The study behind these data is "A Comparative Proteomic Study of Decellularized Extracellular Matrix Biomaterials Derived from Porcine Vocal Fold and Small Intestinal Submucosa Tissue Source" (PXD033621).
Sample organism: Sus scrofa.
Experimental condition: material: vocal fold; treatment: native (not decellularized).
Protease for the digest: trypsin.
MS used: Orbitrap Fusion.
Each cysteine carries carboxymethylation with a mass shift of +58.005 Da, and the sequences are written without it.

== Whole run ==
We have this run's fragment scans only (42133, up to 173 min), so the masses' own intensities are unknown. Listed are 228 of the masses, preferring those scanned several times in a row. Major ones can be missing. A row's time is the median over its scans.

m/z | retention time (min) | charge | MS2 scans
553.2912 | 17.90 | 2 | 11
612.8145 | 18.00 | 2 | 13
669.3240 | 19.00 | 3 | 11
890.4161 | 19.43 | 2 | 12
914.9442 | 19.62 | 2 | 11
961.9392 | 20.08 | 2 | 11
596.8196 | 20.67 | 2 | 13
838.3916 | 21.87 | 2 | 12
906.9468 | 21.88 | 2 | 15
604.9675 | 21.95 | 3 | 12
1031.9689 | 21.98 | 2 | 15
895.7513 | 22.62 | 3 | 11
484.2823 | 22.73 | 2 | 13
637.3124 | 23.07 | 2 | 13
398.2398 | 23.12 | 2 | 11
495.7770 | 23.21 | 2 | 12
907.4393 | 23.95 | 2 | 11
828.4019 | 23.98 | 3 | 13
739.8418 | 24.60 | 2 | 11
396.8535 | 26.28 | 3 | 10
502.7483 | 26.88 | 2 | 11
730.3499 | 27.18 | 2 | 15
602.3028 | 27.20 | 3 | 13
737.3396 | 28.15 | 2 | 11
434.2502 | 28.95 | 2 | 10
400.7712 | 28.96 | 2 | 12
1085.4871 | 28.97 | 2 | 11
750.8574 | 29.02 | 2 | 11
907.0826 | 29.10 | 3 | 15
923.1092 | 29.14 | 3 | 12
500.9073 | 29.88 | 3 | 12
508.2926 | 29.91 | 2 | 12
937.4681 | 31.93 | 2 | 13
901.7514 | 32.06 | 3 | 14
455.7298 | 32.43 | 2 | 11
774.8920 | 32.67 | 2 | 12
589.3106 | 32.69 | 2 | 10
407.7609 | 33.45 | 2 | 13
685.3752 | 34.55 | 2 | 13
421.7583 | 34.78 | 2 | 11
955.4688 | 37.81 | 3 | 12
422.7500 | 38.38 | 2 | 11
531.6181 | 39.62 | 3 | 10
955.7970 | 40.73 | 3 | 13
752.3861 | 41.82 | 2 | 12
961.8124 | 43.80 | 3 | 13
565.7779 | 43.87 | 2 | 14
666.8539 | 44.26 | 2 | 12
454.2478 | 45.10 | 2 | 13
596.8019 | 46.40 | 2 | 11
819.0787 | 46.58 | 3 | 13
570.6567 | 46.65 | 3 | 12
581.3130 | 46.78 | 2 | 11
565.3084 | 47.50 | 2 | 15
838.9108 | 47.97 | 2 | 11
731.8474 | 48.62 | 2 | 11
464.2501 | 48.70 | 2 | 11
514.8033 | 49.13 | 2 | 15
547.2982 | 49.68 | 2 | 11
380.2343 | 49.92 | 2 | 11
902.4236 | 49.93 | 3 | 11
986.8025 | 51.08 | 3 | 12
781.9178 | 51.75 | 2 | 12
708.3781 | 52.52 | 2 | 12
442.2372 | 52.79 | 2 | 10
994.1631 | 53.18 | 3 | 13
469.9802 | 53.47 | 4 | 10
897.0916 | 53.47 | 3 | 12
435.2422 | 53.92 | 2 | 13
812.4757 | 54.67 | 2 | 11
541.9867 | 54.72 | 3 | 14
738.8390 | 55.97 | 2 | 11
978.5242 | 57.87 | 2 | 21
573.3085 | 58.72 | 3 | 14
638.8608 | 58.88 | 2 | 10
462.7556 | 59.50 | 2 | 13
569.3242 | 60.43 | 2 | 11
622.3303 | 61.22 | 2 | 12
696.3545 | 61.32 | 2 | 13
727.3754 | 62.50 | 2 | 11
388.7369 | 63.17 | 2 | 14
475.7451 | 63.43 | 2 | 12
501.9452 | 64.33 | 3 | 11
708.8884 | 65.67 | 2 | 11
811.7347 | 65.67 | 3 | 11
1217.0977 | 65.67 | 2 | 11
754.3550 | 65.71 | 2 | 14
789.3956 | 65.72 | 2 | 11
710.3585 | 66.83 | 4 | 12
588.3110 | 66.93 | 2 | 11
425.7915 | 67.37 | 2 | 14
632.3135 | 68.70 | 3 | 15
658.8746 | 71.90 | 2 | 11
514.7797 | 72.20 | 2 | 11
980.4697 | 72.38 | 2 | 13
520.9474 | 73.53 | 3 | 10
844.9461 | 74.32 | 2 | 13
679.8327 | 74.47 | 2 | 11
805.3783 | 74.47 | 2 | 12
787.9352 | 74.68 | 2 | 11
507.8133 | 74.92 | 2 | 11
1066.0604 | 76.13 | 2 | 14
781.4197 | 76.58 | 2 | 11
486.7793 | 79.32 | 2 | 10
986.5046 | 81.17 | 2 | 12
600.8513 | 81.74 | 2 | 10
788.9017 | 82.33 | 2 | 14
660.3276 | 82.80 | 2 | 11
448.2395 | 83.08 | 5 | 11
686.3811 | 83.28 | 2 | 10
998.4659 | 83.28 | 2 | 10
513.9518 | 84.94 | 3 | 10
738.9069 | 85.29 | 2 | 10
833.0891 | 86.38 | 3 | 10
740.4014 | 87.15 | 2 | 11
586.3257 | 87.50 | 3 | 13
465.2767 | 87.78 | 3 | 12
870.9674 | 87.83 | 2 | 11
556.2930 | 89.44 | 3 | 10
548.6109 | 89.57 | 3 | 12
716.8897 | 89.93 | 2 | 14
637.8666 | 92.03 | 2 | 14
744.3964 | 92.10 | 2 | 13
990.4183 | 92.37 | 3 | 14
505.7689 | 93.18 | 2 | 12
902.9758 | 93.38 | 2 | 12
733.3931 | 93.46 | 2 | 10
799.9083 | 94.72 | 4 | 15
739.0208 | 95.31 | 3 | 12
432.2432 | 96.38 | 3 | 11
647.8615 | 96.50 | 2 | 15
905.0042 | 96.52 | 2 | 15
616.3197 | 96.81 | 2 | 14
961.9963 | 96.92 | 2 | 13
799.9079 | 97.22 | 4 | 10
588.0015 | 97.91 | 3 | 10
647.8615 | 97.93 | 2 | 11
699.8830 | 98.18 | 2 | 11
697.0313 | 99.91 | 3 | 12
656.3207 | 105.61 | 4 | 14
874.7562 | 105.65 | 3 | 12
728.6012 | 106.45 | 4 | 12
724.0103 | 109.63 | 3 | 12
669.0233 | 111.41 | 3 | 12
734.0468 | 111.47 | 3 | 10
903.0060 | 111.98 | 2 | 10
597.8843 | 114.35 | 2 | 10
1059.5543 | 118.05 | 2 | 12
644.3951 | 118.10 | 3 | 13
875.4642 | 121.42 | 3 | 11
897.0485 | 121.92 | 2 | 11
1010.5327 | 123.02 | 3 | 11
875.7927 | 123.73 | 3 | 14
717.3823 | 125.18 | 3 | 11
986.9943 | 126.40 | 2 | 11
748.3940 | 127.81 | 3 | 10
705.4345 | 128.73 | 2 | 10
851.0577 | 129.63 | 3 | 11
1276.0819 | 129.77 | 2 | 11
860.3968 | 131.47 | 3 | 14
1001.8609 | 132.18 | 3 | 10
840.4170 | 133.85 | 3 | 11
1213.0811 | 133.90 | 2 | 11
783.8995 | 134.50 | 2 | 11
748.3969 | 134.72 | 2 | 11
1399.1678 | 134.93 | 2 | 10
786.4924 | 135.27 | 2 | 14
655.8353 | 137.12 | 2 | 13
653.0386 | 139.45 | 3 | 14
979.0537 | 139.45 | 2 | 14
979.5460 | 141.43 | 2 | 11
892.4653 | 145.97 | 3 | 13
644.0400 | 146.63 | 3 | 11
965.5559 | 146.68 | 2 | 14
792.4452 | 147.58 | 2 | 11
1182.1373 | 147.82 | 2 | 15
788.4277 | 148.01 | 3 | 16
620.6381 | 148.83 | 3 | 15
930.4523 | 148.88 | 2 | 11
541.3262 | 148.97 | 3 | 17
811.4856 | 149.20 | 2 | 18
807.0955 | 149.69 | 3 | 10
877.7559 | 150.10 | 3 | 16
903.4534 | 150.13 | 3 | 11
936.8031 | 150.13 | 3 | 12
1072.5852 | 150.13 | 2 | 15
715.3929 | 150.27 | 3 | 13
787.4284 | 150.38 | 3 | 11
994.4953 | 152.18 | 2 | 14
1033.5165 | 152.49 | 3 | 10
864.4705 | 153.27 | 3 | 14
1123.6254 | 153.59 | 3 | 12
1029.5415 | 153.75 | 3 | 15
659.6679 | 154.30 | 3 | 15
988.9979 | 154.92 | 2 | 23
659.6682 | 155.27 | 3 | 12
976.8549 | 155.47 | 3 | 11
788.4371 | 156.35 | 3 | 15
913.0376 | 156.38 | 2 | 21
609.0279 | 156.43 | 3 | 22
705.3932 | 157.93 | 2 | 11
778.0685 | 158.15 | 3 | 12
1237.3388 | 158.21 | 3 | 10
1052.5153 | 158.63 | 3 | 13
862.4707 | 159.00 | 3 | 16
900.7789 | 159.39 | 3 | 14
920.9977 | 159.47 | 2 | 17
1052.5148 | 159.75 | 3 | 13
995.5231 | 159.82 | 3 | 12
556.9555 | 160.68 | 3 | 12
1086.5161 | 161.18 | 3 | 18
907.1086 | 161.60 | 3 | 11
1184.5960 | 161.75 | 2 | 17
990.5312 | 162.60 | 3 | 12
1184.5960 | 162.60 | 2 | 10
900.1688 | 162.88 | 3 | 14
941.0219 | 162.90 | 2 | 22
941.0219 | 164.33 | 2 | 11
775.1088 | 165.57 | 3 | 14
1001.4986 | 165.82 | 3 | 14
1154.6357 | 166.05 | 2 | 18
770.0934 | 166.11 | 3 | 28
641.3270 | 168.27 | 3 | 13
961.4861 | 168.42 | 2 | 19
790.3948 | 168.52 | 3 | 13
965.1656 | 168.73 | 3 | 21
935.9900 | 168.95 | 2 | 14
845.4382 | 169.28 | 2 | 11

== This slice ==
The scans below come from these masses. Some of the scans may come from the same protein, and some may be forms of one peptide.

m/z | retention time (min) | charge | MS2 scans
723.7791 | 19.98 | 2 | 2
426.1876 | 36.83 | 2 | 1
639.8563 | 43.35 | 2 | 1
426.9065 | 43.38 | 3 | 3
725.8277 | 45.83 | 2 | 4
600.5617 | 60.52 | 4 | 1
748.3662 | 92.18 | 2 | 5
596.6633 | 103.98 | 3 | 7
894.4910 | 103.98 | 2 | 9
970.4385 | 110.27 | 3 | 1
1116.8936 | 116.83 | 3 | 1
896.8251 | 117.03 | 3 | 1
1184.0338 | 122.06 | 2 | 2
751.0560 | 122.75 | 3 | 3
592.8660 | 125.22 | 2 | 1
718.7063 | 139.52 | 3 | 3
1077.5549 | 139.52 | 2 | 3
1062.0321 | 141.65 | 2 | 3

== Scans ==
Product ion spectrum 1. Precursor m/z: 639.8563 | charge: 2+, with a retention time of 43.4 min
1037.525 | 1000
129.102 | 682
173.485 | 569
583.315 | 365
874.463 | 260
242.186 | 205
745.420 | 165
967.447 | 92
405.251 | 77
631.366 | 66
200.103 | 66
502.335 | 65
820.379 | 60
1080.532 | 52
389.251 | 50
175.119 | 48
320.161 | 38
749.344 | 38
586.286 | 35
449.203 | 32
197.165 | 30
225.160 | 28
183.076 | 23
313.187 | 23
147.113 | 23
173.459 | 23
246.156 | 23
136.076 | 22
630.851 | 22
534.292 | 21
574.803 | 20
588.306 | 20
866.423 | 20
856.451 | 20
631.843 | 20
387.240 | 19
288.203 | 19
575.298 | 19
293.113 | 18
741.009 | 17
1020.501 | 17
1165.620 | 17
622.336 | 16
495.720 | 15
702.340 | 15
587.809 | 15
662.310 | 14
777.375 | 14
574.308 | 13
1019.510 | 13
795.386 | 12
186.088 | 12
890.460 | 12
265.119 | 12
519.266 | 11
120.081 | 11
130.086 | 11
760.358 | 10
Top candidate: LKYENELTLR
Estimated confidence: confident, 99%
Annotation:
| m/z | ion |
|---|---|
| 136.076 | immonium Y |
| 175.119 | y1 |
| 225.160 | b2-NH3 |
| 242.186 | b2 |
| 265.119 | int. YE-CO |
| 288.203 | y2 |
| 293.113 | int. YE |
| 387.240 | b3-H2O |
| 389.251 | y3 |
| 405.251 | b3 |
| 502.335 | y4 |
| 519.266 | y8^2 |
| 534.292 | b4 |
| 574.308 | y9-H2O^2 |
| 574.803 | y9-NH3^2 |
| 583.315 | y9^2 |
| 630.851 | precursor-H2O^2 |
| 745.420 | y6 |
| 760.358 | b6-NH3 |
| 777.375 | b6 |
| 856.451 | y7-H2O |
| 874.463 | y7 |
| 890.460 | b7 |
| 1019.510 | y8-H2O |
| 1020.501 | y8-NH3 |
| 1037.525 | y8 |
| 1165.620 | y9 |

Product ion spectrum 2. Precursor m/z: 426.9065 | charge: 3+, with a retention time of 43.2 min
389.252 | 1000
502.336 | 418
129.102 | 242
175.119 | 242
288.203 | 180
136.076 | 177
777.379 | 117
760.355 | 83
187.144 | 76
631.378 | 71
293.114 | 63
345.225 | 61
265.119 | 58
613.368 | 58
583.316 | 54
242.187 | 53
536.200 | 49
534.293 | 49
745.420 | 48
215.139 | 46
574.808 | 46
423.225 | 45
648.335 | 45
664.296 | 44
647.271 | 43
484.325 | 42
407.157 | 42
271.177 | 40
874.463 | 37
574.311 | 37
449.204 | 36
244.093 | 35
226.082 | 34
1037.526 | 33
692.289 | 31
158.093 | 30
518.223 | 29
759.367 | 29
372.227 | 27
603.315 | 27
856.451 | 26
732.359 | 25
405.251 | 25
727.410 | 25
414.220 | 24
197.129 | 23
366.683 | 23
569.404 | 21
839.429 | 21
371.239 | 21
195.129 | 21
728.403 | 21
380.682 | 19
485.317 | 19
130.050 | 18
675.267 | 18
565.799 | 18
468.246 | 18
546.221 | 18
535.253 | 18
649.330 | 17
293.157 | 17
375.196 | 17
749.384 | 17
The same neutral mass as scan 1, in a different charge state and at about the same time. Shared peaks include that scan's y1, y2, y3, y4, y6, y7, y8 and y9^2.
Top candidate: LKYENELTLR
Estimated confidence: confident, 99%
Annotation:
| m/z | ion |
|---|---|
| 136.076 | immonium Y |
| 158.093 | y1-NH3 |
| 175.119 | y1 |
| 187.144 | int. LT-CO |
| 195.129 | y3^2 |
| 197.129 | int. LT-H2O |
| 215.139 | int. LT |
| 226.082 | int. EN-H2O |
| 242.187 | b2 |
| 244.093 | int. EN |
| 265.119 | int. YE-CO |
| 271.177 | y2-NH3 |
| 288.203 | y2 |
| 293.114 | int. YE |
| 371.239 | y3-H2O |
| 372.227 | y3-NH3 |
| 380.682 | b6-NH3^2 |
| 389.252 | y3 |
| 405.251 | b3 |
| 407.157 | int. YEN |
| 484.325 | y4-H2O |
| 502.336 | y4 |
| 534.293 | b4 |
| 535.253 | int. KYEN |
| 536.200 | int. YENE |
| 574.311 | y9-H2O^2 |
| 574.808 | y9-H2O^2 13C |
| 583.316 | y9^2 |
| 613.368 | y5-H2O |
| 631.378 | y5 |
| 648.335 | b5 |
| 727.410 | y6-H2O |
| 745.420 | y6 |
| 749.384 | a6 |
| 759.367 | b6-H2O |
| 760.355 | b6-NH3 |
| 777.379 | b6 |
| 856.451 | y7-H2O |
| 874.463 | y7 |
| 1037.526 | y8 |

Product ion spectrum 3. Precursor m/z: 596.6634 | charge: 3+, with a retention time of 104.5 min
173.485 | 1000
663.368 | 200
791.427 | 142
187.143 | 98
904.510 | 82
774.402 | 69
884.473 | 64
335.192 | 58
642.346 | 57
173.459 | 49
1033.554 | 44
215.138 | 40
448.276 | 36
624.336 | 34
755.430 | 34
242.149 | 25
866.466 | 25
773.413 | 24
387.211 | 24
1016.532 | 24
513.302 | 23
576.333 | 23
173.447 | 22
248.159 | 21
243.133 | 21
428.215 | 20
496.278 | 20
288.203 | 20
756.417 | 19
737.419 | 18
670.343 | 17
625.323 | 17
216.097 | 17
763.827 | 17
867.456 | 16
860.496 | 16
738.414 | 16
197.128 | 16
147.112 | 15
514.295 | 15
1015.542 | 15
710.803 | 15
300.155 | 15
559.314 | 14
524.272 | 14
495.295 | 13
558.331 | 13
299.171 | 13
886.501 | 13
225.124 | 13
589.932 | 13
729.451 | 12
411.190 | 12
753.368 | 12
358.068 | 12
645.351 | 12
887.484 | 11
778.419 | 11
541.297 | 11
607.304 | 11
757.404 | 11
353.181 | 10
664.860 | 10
Top candidate: TLQGLEIELQSQLSTK
Estimated confidence: confident, 99%
Annotation:
| m/z | ion |
|---|---|
| 147.112 | y1 |
| 187.143 | a2 |
| 197.128 | b2-H2O |
| 215.138 | b2 |
| 216.097 | int. QS |
| 225.124 | int. LE-H2O |
| 242.149 | int. LQ |
| 243.133 | int. LE |
| 248.159 | y2 |
| 299.171 | int. LQG |
| 300.155 | int. GLE |
| 335.192 | y3 |
| 387.211 | y7-H2O^2 |
| 428.215 | int. QGLE |
| 448.276 | y4 |
| 495.295 | b5-H2O |
| 496.278 | b5-NH3 |
| 513.302 | b5 |
| 559.314 | y5-NH3 |
| 576.333 | y5 |
| 624.336 | b6-H2O |
| 625.323 | b6-NH3 |
| 642.346 | b6 |
| 645.351 | y6-H2O |
| 663.368 | y6 |
| 737.419 | b7-H2O |
| 755.430 | b7 |
| 773.413 | y7-H2O |
| 774.402 | y7-NH3 |
| 778.419 | y14-H2O^2 |
| 791.427 | y7 |
| 866.466 | b8-H2O |
| 884.473 | b8 |
| 886.501 | y8-H2O |
| 887.484 | y8-NH3 |
| 904.510 | y8 |
| 1015.542 | y9-H2O |
| 1016.532 | y9-NH3 |
| 1033.554 | y9 |

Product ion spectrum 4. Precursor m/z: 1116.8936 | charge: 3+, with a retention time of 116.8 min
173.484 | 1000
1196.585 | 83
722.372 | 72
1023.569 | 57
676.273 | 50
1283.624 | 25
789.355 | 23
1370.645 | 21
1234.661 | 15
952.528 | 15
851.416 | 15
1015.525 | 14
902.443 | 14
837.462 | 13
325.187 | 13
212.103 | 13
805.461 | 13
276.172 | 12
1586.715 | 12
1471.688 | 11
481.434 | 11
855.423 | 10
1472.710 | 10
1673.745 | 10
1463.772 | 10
Top candidate: SVFKPFVFAPNISQLSDTSSPTFEPEYSVK
Estimated confidence: fairly confident, 90%
Annotation:
| m/z | ion |
|---|---|
| 325.187 | int. PNI |
| 722.372 | y6 |
| 805.461 | b7 |
| 851.416 | y7 |
| 952.528 | b8 |
| 1023.569 | b9 |
| 1196.585 | y10 |
| 1234.661 | b11 |
| 1283.624 | y11 |
| 1370.645 | y12 |
| 1471.688 | y13 |
| 1586.715 | y14 |
| 1673.745 | y15 |

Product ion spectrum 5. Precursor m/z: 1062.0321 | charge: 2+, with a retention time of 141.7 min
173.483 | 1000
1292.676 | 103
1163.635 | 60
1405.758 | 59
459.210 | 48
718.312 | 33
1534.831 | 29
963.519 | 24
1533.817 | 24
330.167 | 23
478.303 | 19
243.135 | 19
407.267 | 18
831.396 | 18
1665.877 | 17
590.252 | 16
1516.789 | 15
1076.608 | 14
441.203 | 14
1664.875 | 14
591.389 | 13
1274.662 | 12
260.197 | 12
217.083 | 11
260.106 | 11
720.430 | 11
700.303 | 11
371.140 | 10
Top candidate: TDLEMQIESLNEELAFLK
Estimated confidence: confident, 99%
Annotation:
| m/z | ion |
|---|---|
| 217.083 | b2 |
| 260.197 | y2 |
| 330.167 | b3 |
| 407.267 | y3 |
| 441.203 | b4-H2O |
| 459.210 | b4 |
| 478.303 | y4 |
| 590.252 | b5 |
| 591.389 | y5 |
| 700.303 | b6-H2O |
| 718.312 | b6 |
| 720.430 | y6 |
| 831.396 | b7 |
| 963.519 | y8 |
| 1076.608 | y9 |
| 1163.635 | y10 |
| 1274.662 | y11-H2O |
| 1292.676 | y11 |
| 1405.758 | y12 |
| 1516.789 | y13-NH3 |
| 1533.817 | y13 |
| 1534.831 | y13 13C |
| 1664.875 | y14 |
| 1665.877 | y14 13C |

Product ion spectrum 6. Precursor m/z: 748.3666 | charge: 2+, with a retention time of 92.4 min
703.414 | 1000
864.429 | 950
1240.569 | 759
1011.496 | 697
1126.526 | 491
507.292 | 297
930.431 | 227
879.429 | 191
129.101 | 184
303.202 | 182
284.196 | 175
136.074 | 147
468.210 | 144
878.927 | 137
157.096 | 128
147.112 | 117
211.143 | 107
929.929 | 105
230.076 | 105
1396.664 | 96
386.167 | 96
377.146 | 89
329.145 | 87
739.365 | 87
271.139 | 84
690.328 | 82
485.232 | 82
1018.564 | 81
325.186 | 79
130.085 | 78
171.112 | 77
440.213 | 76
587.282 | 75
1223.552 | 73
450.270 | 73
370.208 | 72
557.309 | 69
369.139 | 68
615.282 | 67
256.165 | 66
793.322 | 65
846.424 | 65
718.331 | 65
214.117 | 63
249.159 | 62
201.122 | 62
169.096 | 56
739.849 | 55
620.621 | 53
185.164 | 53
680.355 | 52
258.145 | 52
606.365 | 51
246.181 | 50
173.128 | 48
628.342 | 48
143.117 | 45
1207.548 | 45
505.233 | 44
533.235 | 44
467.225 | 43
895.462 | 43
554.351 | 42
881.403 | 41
Top candidate: VGVNDFCPVGFGVK
Estimated confidence: confident, 99%
Annotation:
| m/z | ion |
|---|---|
| 129.101 | a2 |
| 130.085 | y1-NH3 |
| 147.112 | y1 |
| 157.096 | b2 |
| 214.117 | int. VN |
| 230.076 | int. ND |
| 246.181 | y2 |
| 256.165 | b3 |
| 271.139 | int. GVN |
| 303.202 | y3 |
| 329.145 | int. VND |
| 370.208 | b4 |
| 377.146 | int. NDF |
| 386.167 | int. GVND |
| 450.270 | y4 |
| 467.225 | b5-H2O |
| 468.210 | b5-NH3 |
| 485.232 | b5 |
| 507.292 | y5 |
| 557.309 | int. PVGFGV |
| 606.365 | y6 |
| 615.282 | b6-NH3 |
| 690.328 | y13-NH3^2 |
| 703.414 | y7 |
| 739.365 | precursor-H2O^2 |
| 739.849 | precursor-NH3^2 |
| 793.322 | b7 |
| 864.429 | y8 |
| 1011.496 | y9 |
| 1126.526 | y10 |
| 1223.552 | y11-NH3 |
| 1240.569 | y11 |
| 1396.664 | y13 |

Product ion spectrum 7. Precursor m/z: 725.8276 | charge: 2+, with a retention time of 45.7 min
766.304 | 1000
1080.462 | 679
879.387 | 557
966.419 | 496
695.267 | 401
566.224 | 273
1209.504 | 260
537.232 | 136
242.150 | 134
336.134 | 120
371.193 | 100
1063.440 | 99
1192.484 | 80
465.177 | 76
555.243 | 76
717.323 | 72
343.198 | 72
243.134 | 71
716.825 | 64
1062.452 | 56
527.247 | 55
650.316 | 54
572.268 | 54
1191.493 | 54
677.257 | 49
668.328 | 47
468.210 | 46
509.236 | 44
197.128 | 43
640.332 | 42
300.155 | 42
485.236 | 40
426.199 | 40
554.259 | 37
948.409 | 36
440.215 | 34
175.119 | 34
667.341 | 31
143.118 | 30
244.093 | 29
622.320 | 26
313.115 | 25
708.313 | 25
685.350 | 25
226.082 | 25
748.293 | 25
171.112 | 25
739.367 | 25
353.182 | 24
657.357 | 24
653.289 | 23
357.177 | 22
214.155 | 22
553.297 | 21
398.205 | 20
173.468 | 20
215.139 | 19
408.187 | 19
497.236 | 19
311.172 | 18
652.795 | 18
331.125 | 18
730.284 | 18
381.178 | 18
Top candidate: AGLENSLAETECR
Estimated confidence: confident, 99%
Annotation:
| m/z | ion |
|---|---|
| 143.118 | int. GL-CO |
| 171.112 | int. GL |
| 175.119 | y1 |
| 214.155 | a3 |
| 215.139 | int. LE-CO |
| 226.082 | int. EN-H2O |
| 242.150 | b3 |
| 243.134 | int. LE |
| 244.093 | int. EN |
| 300.155 | int. GLE |
| 313.115 | int. ENS-H2O |
| 331.125 | int. ENS |
| 336.134 | y2 |
| 343.198 | a4 |
| 353.182 | b4-H2O |
| 357.177 | int. LEN |
| 371.193 | b4 |
| 465.177 | y3 |
| 468.210 | b5-NH3 |
| 485.236 | b5 |
| 554.259 | b6-H2O |
| 555.243 | b6-NH3 |
| 566.224 | y4 |
| 572.268 | b6 |
| 652.795 | y11-H2O^2 |
| 653.289 | y11-NH3^2 |
| 657.357 | a7 |
| 667.341 | b7-H2O |
| 668.328 | b7-NH3 |
| 677.257 | y5-H2O |
| 685.350 | b7 |
| 695.267 | y5 |
| 716.825 | precursor-H2O^2 |
| 717.323 | precursor-H2O^2 13C |
| 739.367 | b8-NH3 |
| 748.293 | y6-H2O |
| 766.304 | y6 |
| 879.387 | y7 |
| 948.409 | y8-H2O |
| 966.419 | y8 |
| 1062.452 | y9-H2O |
| 1063.440 | y9-NH3 |
| 1080.462 | y9 |
| 1191.493 | y10-H2O |
| 1192.484 | y10-NH3 |
| 1209.504 | y10 |

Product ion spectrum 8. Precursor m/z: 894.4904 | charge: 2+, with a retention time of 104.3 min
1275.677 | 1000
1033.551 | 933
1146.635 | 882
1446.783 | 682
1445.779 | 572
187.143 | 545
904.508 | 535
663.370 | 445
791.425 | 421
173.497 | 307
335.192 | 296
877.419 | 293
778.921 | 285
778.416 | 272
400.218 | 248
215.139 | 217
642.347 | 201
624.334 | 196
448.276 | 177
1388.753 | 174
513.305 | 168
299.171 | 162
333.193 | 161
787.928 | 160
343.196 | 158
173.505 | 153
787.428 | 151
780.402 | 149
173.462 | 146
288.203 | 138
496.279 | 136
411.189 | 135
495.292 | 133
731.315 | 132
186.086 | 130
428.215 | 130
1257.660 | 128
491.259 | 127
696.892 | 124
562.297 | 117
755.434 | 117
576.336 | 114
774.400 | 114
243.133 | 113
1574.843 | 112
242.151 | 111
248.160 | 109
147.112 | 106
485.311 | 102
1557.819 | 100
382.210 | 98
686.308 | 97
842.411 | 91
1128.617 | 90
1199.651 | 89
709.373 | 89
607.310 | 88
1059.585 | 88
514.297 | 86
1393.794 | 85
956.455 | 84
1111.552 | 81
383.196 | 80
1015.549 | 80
Same neutral mass as scan 3, in a different charge state and at about the same time. Shared peaks include that scan's y2, y3, y4, y5, y6, y7, y8 and y9.
Top candidate: TLQGLEIELQSQLSTK
Estimated confidence: confident, 99%
Annotation:
| m/z | ion |
|---|---|
| 147.112 | y1 |
| 186.086 | int. QG |
| 187.143 | a2 |
| 215.139 | b2 |
| 242.151 | int. LQ |
| 243.133 | int. LE |
| 248.160 | y2 |
| 299.171 | int. LQG |
| 335.192 | y3 |
| 343.196 | b3 |
| 382.210 | b4-H2O |
| 383.196 | b4-NH3 |
| 400.218 | b4 |
| 428.215 | int. QGLE |
| 448.276 | y4 |
| 485.311 | a5 |
| 495.292 | b5-H2O |
| 496.279 | b5-NH3 |
| 513.305 | b5 |
| 576.336 | y5 |
| 624.334 | b6-H2O |
| 642.347 | b6 |
| 663.370 | y6 |
| 755.434 | b7 |
| 774.400 | y7-NH3 |
| 778.416 | y14-H2O^2 |
| 778.921 | y14-H2O^2 13C |
| 787.428 | y14^2 |
| 787.928 | y14^2 13C |
| 791.425 | y7 |
| 904.508 | y8 |
| 1015.549 | y9-H2O |
| 1033.551 | y9 |
| 1128.617 | y10-H2O |
| 1146.635 | y10 |
| 1257.660 | y11-H2O |
| 1275.677 | y11 |
| 1388.753 | y12 |
| 1445.779 | y13 |
| 1446.783 | y13 13C |

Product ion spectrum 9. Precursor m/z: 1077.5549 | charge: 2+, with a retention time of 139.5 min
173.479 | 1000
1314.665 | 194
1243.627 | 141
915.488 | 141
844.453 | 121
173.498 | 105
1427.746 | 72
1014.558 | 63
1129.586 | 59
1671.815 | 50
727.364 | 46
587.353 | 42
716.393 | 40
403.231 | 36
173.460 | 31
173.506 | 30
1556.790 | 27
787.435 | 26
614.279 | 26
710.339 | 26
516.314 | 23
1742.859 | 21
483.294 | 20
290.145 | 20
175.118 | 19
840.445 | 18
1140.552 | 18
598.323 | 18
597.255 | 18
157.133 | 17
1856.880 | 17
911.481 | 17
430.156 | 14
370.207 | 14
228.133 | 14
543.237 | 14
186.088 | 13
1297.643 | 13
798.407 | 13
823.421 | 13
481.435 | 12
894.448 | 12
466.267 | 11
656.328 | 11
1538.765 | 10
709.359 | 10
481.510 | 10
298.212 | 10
Top candidate: ALINADELANDVAGAEALLDR
Estimated confidence: confident, 99%
Annotation:
| m/z | ion |
|---|---|
| 157.133 | a2 |
| 175.118 | y1 |
| 186.088 | int. NA |
| 228.133 | int. IN |
| 290.145 | y2 |
| 298.212 | b3 |
| 403.231 | y3 |
| 430.156 | int. NADE |
| 466.267 | b5-NH3 |
| 483.294 | b5 |
| 516.314 | y4 |
| 587.353 | y5 |
| 598.323 | b6 |
| 709.359 | b7-H2O |
| 710.339 | b7-NH3 |
| 716.393 | y6 |
| 727.364 | b7 |
| 787.435 | y7 |
| 823.421 | b8-NH3 |
| 840.445 | b8 |
| 844.453 | y8 |
| 894.448 | b9-NH3 |
| 911.481 | b9 |
| 915.488 | y9 |
| 1014.558 | y10 |
| 1129.586 | y11 |
| 1140.552 | b11 |
| 1243.627 | y12 |
| 1297.643 | y13-NH3 |
| 1314.665 | y13 |
| 1427.746 | y14 |
| 1538.765 | y15-H2O |
| 1556.790 | y15 |
| 1671.815 | y16 |
| 1742.859 | y17 |
| 1856.880 | y18 |

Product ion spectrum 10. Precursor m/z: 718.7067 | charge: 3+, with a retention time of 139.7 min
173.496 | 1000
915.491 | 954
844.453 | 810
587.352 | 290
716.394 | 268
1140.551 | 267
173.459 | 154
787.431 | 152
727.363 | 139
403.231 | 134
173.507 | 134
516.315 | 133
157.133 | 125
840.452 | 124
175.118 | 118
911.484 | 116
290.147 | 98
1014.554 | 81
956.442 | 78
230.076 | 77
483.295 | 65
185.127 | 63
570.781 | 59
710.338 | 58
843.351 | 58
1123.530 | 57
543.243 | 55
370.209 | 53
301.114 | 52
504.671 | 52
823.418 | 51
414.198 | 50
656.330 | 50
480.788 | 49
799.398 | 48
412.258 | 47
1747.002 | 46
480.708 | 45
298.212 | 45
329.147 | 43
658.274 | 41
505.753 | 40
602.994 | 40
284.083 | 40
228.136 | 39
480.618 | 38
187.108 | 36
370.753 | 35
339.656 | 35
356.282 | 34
The same neutral mass as scan 9, at another charge and at about the same time. Recurring here: that scan's y3, y4, y5, y6, y7, y8, y9 and y10.
Top candidate: ALINADELANDVAGAEALLDR
Estimated confidence: confident, 99%
Annotation:
| m/z | ion |
|---|---|
| 157.133 | a2 |
| 175.118 | y1 |
| 185.127 | b2 |
| 228.136 | int. IN |
| 230.076 | int. ND |
| 290.147 | y2 |
| 298.212 | b3 |
| 301.114 | int. NAD |
| 329.147 | int. NDV |
| 403.231 | y3 |
| 412.258 | b4 |
| 414.198 | int. INAD |
| 483.295 | b5 |
| 516.315 | y4 |
| 587.352 | y5 |
| 710.338 | b7-NH3 |
| 716.394 | y6 |
| 727.363 | b7 |
| 787.431 | y7 |
| 823.418 | b8-NH3 |
| 840.452 | b8 |
| 844.453 | y8 |
| 911.484 | b9 |
| 915.491 | y9 |
| 1014.554 | y10 |
| 1123.530 | b11-NH3 |
| 1140.551 | b11 |

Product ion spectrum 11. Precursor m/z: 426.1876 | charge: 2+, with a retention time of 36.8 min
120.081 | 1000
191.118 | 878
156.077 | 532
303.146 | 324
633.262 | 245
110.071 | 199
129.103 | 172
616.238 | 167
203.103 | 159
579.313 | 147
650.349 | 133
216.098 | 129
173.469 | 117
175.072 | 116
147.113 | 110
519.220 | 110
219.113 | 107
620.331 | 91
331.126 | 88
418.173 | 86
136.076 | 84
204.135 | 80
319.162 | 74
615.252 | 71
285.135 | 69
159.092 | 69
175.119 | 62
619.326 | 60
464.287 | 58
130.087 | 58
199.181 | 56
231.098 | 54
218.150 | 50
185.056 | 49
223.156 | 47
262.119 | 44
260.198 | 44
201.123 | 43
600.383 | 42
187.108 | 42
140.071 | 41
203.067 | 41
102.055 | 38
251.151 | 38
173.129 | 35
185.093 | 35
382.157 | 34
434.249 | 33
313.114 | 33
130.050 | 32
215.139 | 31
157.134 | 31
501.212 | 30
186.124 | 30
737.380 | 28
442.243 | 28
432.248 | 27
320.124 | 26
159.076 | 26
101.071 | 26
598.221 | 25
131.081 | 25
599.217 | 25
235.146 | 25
Top candidate: AFNTDFH
Estimated confidence: confident, 99%
Annotation:
| m/z | ion |
|---|---|
| 110.071 | immonium H |
| 120.081 | immonium F |
| 156.077 | y1 |
| 191.118 | a2 |
| 216.098 | int. NT |
| 219.113 | b2 |
| 262.119 | int. FN |
| 285.135 | y2-H2O |
| 303.146 | y2 |
| 313.114 | int. NTD-H2O |
| 331.126 | int. NTD |
| 382.157 | y6-NH3^2 |
| 418.173 | y3 |
| 501.212 | y4-H2O |
| 519.220 | y4 |
| 615.252 | y5-H2O |
| 616.238 | y5-NH3 |
| 633.262 | y5 |
Likely also present: DSADGFLK (2+), giving y1 147.113, b2 203.067, y2 260.198, y4 464.287, y5 579.313, y6 650.349, y7 737.380

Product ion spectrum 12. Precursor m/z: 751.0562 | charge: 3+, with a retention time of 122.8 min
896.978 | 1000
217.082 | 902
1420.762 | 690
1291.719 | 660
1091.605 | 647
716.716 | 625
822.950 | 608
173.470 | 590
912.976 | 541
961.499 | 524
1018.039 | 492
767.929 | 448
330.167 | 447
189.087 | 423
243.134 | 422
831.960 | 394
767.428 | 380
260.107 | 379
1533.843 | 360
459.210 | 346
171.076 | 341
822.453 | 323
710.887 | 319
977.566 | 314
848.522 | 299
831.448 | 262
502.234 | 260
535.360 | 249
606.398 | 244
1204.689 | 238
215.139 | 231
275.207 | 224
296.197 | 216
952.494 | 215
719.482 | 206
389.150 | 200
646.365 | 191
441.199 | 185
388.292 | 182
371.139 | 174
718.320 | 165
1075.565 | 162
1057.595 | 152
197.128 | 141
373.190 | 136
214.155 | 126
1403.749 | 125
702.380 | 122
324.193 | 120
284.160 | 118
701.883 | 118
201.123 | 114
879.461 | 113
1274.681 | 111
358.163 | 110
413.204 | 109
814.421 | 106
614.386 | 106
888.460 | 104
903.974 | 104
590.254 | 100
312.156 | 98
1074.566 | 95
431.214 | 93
Compared with scan 5, the neutral mass is about 128.10 Da heavier. Recurring here: scan 5's b2, b3, b4 and b5. Shifted by that mass: that scan's y2 to 388.292 (y3 here), y3 to 535.360 (y4 here), y4 to 606.398 (y5 here), y5 to 719.482 (y6 here), y6 to 848.522 (y7 here).
Top candidate: TDLEMQIESLNEELAFLKK
Estimated confidence: confident, 99%
Annotation:
| m/z | ion |
|---|---|
| 189.087 | a2 |
| 201.123 | int. SL |
| 215.139 | int. LE-CO |
| 217.082 | b2 |
| 243.134 | int. LE |
| 260.107 | int. MQ |
| 275.207 | y2 |
| 312.156 | b3-H2O |
| 330.167 | b3 |
| 358.163 | int. DLE |
| 371.139 | int. EMQ-H2O |
| 373.190 | int. MQI |
| 388.292 | y3 |
| 389.150 | int. EMQ |
| 431.214 | a4 |
| 441.199 | b4-H2O |
| 459.210 | b4 |
| 502.234 | int. LEMQ |
| 535.360 | y4 |
| 590.254 | b5 |
| 606.398 | y5 |
| 646.365 | y11^2 |
| 701.883 | y12-H2O^2 |
| 702.380 | y12-NH3^2 |
| 710.887 | y12^2 |
| 719.482 | y6 |
| 767.428 | y13^2 |
| 767.929 | y13^2 13C |
| 822.453 | y14-H2O^2 |
| 822.950 | y14-NH3^2 |
| 848.522 | y7 |
| 888.460 | y15-NH3^2 |
| 896.978 | y15^2 |
| 952.494 | y16-H2O^2 |
| 961.499 | y16^2 |
| 977.566 | y8 |
| 1018.039 | y17^2 |
| 1075.565 | y18^2 |
| 1091.605 | y9 |
| 1204.689 | y10 |
| 1291.719 | y11 |
| 1403.749 | y12-NH3 |
| 1420.762 | y12 |
| 1533.843 | y13 |

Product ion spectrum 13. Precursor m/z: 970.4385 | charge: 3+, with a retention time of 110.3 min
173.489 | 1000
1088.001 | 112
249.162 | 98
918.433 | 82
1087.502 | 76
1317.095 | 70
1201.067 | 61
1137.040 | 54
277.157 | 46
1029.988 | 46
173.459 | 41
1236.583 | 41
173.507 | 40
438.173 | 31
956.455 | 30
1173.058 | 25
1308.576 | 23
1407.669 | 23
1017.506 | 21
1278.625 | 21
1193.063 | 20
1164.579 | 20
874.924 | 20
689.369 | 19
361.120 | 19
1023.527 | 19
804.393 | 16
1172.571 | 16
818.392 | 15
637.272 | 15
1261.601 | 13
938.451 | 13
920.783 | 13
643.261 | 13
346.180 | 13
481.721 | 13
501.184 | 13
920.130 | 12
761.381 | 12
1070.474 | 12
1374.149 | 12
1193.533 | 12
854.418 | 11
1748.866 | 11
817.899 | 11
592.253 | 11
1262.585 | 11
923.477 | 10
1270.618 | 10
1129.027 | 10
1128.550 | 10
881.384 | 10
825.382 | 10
Top candidate: YLCAGAVDFYNNLENFNVDKEAGER
Estimated confidence: confident, 98%
Annotation:
| m/z | ion |
|---|---|
| 249.162 | a2 |
| 277.157 | b2 |
| 361.120 | int. CAGA |
| 438.173 | b3 |
| 637.272 | b6 |
| 689.369 | y6 |
| 804.393 | y7 |
| 817.899 | y14^2 |
| 874.924 | y15^2 |
| 956.455 | y16^2 |
| 1017.506 | y9 |
| 1029.988 | y17^2 |
| 1087.502 | y18^2 |
| 1088.001 | y18^2 13C |
| 1137.040 | y19^2 |
| 1164.579 | y10 |
| 1201.067 | y21^2 |
| 1236.583 | y22^2 |
| 1261.601 | y11-NH3 |
| 1278.625 | y11 |
| 1308.576 | y23-NH3^2 |
| 1317.095 | y23^2 |
| 1407.669 | y12 |

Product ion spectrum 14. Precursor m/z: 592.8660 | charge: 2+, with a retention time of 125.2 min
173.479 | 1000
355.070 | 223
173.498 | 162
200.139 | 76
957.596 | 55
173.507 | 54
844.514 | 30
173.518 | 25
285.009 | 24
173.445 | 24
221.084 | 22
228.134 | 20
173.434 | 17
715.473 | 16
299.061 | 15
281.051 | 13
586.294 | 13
Top candidate: NILETLLQIK
Estimated confidence: fairly confident, 90%
Annotation:
| m/z | ion |
|---|---|
| 200.139 | a2 |
| 228.134 | b2 |
| 715.473 | y6 |
| 844.514 | y7 |
| 957.596 | y8 |

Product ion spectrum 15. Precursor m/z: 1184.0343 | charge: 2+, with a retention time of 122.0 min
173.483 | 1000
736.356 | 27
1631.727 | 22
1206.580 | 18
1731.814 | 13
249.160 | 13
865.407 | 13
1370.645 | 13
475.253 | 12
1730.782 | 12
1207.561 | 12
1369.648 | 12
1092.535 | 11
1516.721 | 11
Top candidate: YLCAGAVDFYNNLENFNVDK
Estimated confidence: fairly confident, 90%
Annotation:
| m/z | ion |
|---|---|
| 249.160 | a2 |
| 475.253 | y4 |
| 736.356 | y6 |
| 865.407 | y7 |
| 1092.535 | y9 |
| 1206.580 | y10 |
| 1369.648 | y11 |
| 1370.645 | y11 13C |
| 1516.721 | y12 |
| 1631.727 | b14 |
| 1730.782 | y14 |

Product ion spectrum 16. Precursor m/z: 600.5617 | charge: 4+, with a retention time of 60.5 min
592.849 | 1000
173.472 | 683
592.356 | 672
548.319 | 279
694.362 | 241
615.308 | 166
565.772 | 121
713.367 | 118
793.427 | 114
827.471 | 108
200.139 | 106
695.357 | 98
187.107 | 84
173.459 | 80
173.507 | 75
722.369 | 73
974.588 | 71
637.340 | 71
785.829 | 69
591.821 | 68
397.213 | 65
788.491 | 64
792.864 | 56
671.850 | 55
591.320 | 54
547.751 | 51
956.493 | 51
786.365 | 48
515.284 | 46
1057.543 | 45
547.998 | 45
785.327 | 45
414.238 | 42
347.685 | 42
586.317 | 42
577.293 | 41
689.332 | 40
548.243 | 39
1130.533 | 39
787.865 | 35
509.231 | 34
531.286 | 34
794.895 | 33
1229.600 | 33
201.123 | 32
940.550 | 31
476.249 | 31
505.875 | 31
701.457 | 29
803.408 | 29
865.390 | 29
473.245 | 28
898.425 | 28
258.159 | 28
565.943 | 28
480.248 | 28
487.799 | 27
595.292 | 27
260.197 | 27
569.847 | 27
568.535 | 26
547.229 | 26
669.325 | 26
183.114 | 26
Top candidate: VWSHHPSADLVLTYVGPQHAGK
Estimated confidence: fairly confident, 90%
Annotation:
| m/z | ion |
|---|---|
| 187.107 | y2-NH3 |
| 258.159 | a2 |
| 347.685 | y7^2 |
| 397.213 | y8^2 |
| 509.231 | b9^2 |
| 565.772 | b10^2 |
| 615.308 | b11^2 |
| 637.340 | y6 |
| 671.850 | b12^2 |
| 694.362 | y7 |
| 713.367 | b13-H2O^2 |
| 722.369 | b13^2 |
| 793.427 | y8 |
| 794.895 | b14-H2O^2 |
| 956.493 | y9 |
| 1057.543 | y10 |
| 1130.533 | b10 |
| 1229.600 | b11 |

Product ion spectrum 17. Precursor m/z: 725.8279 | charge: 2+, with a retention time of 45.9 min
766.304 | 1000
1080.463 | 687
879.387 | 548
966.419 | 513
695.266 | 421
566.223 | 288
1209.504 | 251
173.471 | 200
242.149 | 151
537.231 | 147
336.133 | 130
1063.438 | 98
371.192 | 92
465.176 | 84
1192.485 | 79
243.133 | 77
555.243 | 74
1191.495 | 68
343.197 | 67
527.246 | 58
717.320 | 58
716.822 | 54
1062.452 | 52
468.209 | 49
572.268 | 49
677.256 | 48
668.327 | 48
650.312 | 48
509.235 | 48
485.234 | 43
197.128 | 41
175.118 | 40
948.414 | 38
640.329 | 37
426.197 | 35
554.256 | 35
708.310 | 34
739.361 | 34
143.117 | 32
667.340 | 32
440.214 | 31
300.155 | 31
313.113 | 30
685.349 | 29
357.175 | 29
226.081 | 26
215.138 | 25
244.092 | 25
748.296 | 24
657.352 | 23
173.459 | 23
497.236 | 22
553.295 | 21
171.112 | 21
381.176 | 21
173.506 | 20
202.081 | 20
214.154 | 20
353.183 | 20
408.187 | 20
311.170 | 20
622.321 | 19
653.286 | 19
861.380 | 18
Same precursor as scan 7 and at about the same time. Shared peaks include that scan's y3, y4, y5, y6, y7, y8, y9 and y10.
Top candidate: AGLENSLAETECR
Estimated confidence: confident, 99%
Annotation:
| m/z | ion |
|---|---|
| 143.117 | int. GL-CO |
| 171.112 | int. GL |
| 175.118 | y1 |
| 202.081 | int. NS |
| 214.154 | a3 |
| 215.138 | int. LE-CO |
| 226.081 | int. EN-H2O |
| 242.149 | b3 |
| 243.133 | int. LE |
| 244.092 | int. EN |
| 300.155 | int. GLE |
| 336.133 | y2 |
| 343.197 | a4 |
| 353.183 | b4-H2O |
| 357.175 | int. LEN |
| 371.192 | b4 |
| 465.176 | y3 |
| 468.209 | b5-NH3 |
| 485.234 | b5 |
| 554.256 | b6-H2O |
| 555.243 | b6-NH3 |
| 566.223 | y4 |
| 572.268 | b6 |
| 653.286 | y11-NH3^2 |
| 657.352 | a7 |
| 667.340 | b7-H2O |
| 668.327 | b7-NH3 |
| 677.256 | y5-H2O |
| 685.349 | b7 |
| 695.266 | y5 |
| 716.822 | precursor-H2O^2 |
| 717.320 | precursor-NH3^2 |
| 739.361 | b8-NH3 |
| 748.296 | y6-H2O |
| 766.304 | y6 |
| 861.380 | y7-H2O |
| 879.387 | y7 |
| 948.414 | y8-H2O |
| 966.419 | y8 |
| 1062.452 | y9-H2O |
| 1063.438 | y9-NH3 |
| 1080.463 | y9 |
| 1191.495 | y10-H2O |
| 1192.485 | y10-NH3 |
| 1209.504 | y10 |

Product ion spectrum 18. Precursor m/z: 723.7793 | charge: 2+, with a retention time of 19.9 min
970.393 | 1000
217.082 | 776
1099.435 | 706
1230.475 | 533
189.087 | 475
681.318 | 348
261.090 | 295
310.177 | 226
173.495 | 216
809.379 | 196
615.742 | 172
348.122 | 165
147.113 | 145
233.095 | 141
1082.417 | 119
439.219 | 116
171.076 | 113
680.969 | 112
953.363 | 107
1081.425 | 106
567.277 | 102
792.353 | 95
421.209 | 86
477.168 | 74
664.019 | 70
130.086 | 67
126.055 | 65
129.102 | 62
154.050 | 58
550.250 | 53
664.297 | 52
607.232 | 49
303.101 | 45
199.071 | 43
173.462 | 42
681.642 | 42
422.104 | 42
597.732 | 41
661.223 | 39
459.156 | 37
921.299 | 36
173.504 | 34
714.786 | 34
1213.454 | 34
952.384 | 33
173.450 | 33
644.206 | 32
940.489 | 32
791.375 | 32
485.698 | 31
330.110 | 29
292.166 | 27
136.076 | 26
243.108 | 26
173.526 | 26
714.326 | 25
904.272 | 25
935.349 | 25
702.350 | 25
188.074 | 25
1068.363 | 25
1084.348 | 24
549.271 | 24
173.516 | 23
Top candidate: SEMECQNQEYK
Estimated confidence: confident, 99%
Annotation:
| m/z | ion |
|---|---|
| 129.102 | y1-H2O |
| 130.086 | y1-NH3 |
| 136.076 | immonium Y |
| 147.113 | y1 |
| 189.087 | a2 |
| 199.071 | b2-H2O |
| 217.082 | b2 |
| 233.095 | int. EM-CO |
| 243.108 | int. QN |
| 261.090 | int. EM |
| 292.166 | y2-H2O |
| 310.177 | y2 |
| 330.110 | b3-H2O |
| 348.122 | b3 |
| 421.209 | y3-H2O |
| 422.104 | int. MEC |
| 439.219 | y3 |
| 459.156 | b4-H2O |
| 477.168 | b4 |
| 485.698 | y7^2 |
| 549.271 | y4-H2O |
| 550.250 | y4-NH3 |
| 567.277 | y4 |
| 607.232 | y9-NH3^2 |
| 615.742 | y9^2 |
| 664.297 | y5-NH3 |
| 681.318 | y5 |
| 791.375 | y6-H2O |
| 792.353 | y6-NH3 |
| 809.379 | y6 |
| 952.384 | y7-H2O |
| 953.363 | y7-NH3 |
| 970.393 | y7 |
| 1081.425 | y8-H2O |
| 1082.417 | y8-NH3 |
| 1099.435 | y8 |
| 1213.454 | y9-NH3 |
| 1230.475 | y9 |

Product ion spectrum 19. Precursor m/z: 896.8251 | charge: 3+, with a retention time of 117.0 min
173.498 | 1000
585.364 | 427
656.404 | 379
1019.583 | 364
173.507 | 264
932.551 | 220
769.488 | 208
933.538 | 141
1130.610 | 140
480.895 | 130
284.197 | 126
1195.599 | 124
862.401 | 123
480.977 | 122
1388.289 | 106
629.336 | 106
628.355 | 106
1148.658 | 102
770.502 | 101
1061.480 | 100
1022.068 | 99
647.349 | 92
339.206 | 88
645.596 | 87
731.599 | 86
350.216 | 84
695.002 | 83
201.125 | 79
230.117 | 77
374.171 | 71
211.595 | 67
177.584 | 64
Top candidate: GILFSQPLQITNTQQSYIAPVELK
Estimated confidence: fairly confident, 90%
Annotation:
| m/z | ion |
|---|---|
| 230.117 | int. TQ |
| 284.197 | b3 |
| 339.206 | int. QPL |
| 585.364 | y5 |
| 628.355 | b6-H2O |
| 629.336 | b6-NH3 |
| 656.404 | y6 |
| 769.488 | y7 |
| 932.551 | y8 |
| 1019.583 | y9 |
| 1022.068 | y18^2 |
| 1130.610 | y10-NH3 |

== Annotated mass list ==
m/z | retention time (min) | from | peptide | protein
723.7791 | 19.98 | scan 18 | SEMECQNQEYK | KRT19 (or a close relative)
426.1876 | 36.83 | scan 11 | AFNTDFH | KNSTRN
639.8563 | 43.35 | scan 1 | LKYENELTLR | KRT19 (or a close relative)
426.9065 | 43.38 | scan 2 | LKYENELTLR | KRT19 (or a close relative)
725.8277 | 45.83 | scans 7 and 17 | AGLENSLAETECR | KRT19 (or a close relative)
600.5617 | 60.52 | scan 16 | VWSHHPSADLVLTYVGPQHAGK | Alpha-1-B glycoprotein (A0A8D1N9D4)
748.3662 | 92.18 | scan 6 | VGVNDFCPVGFGVK | BGN
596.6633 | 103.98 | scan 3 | TLQGLEIELQSQLSTK | KRT19 (or a close relative)
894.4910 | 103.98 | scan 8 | TLQGLEIELQSQLSTK | KRT19 (or a close relative)
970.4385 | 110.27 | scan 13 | YLCAGAVDFYNNLENFNVDKEAGER | Glycogen [starch] synthase (A0A8D0UKD8)
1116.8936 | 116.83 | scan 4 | SVFKPFVFAPNISQLSDTSSPTFEPEYSVK | SCRN3
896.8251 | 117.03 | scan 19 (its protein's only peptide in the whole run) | GILFSQPLQITNTQQSYIAPVELK | NHL repeat-containing protein 2 (A0A8D1FWK4) (rests on one peptide)
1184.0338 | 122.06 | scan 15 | YLCAGAVDFYNNLENFNVDK | Glycogen [starch] synthase (A0A8D0UKD8)
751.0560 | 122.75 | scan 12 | TDLEMQIESLNEELAFLKK | KRT19 (or a close relative)
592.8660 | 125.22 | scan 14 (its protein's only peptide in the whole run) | NILETLLQIK | MRPS35 (rests on one peptide)
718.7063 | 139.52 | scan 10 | ALINADELANDVAGAEALLDR | SPTAN1
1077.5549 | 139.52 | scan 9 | ALINADELANDVAGAEALLDR | SPTAN1
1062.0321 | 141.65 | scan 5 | TDLEMQIESLNEELAFLK | KRT19 (or a close relative)

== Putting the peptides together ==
- Scans 1, 2, 3, 5, 7, 8, 12, 17 and 18: 6 peptides of Keratin 19 (KRT19, A0A8D1DHP1). These scans cover residues 190-199, 221-239, 325-353 and 377-387 of its 454 residues.
- Scans 13 and 15: 2 peptides of Glycogen [starch] synthase (A0A8D0UKD8). These scans cover residues 212-236 of its 744 residues.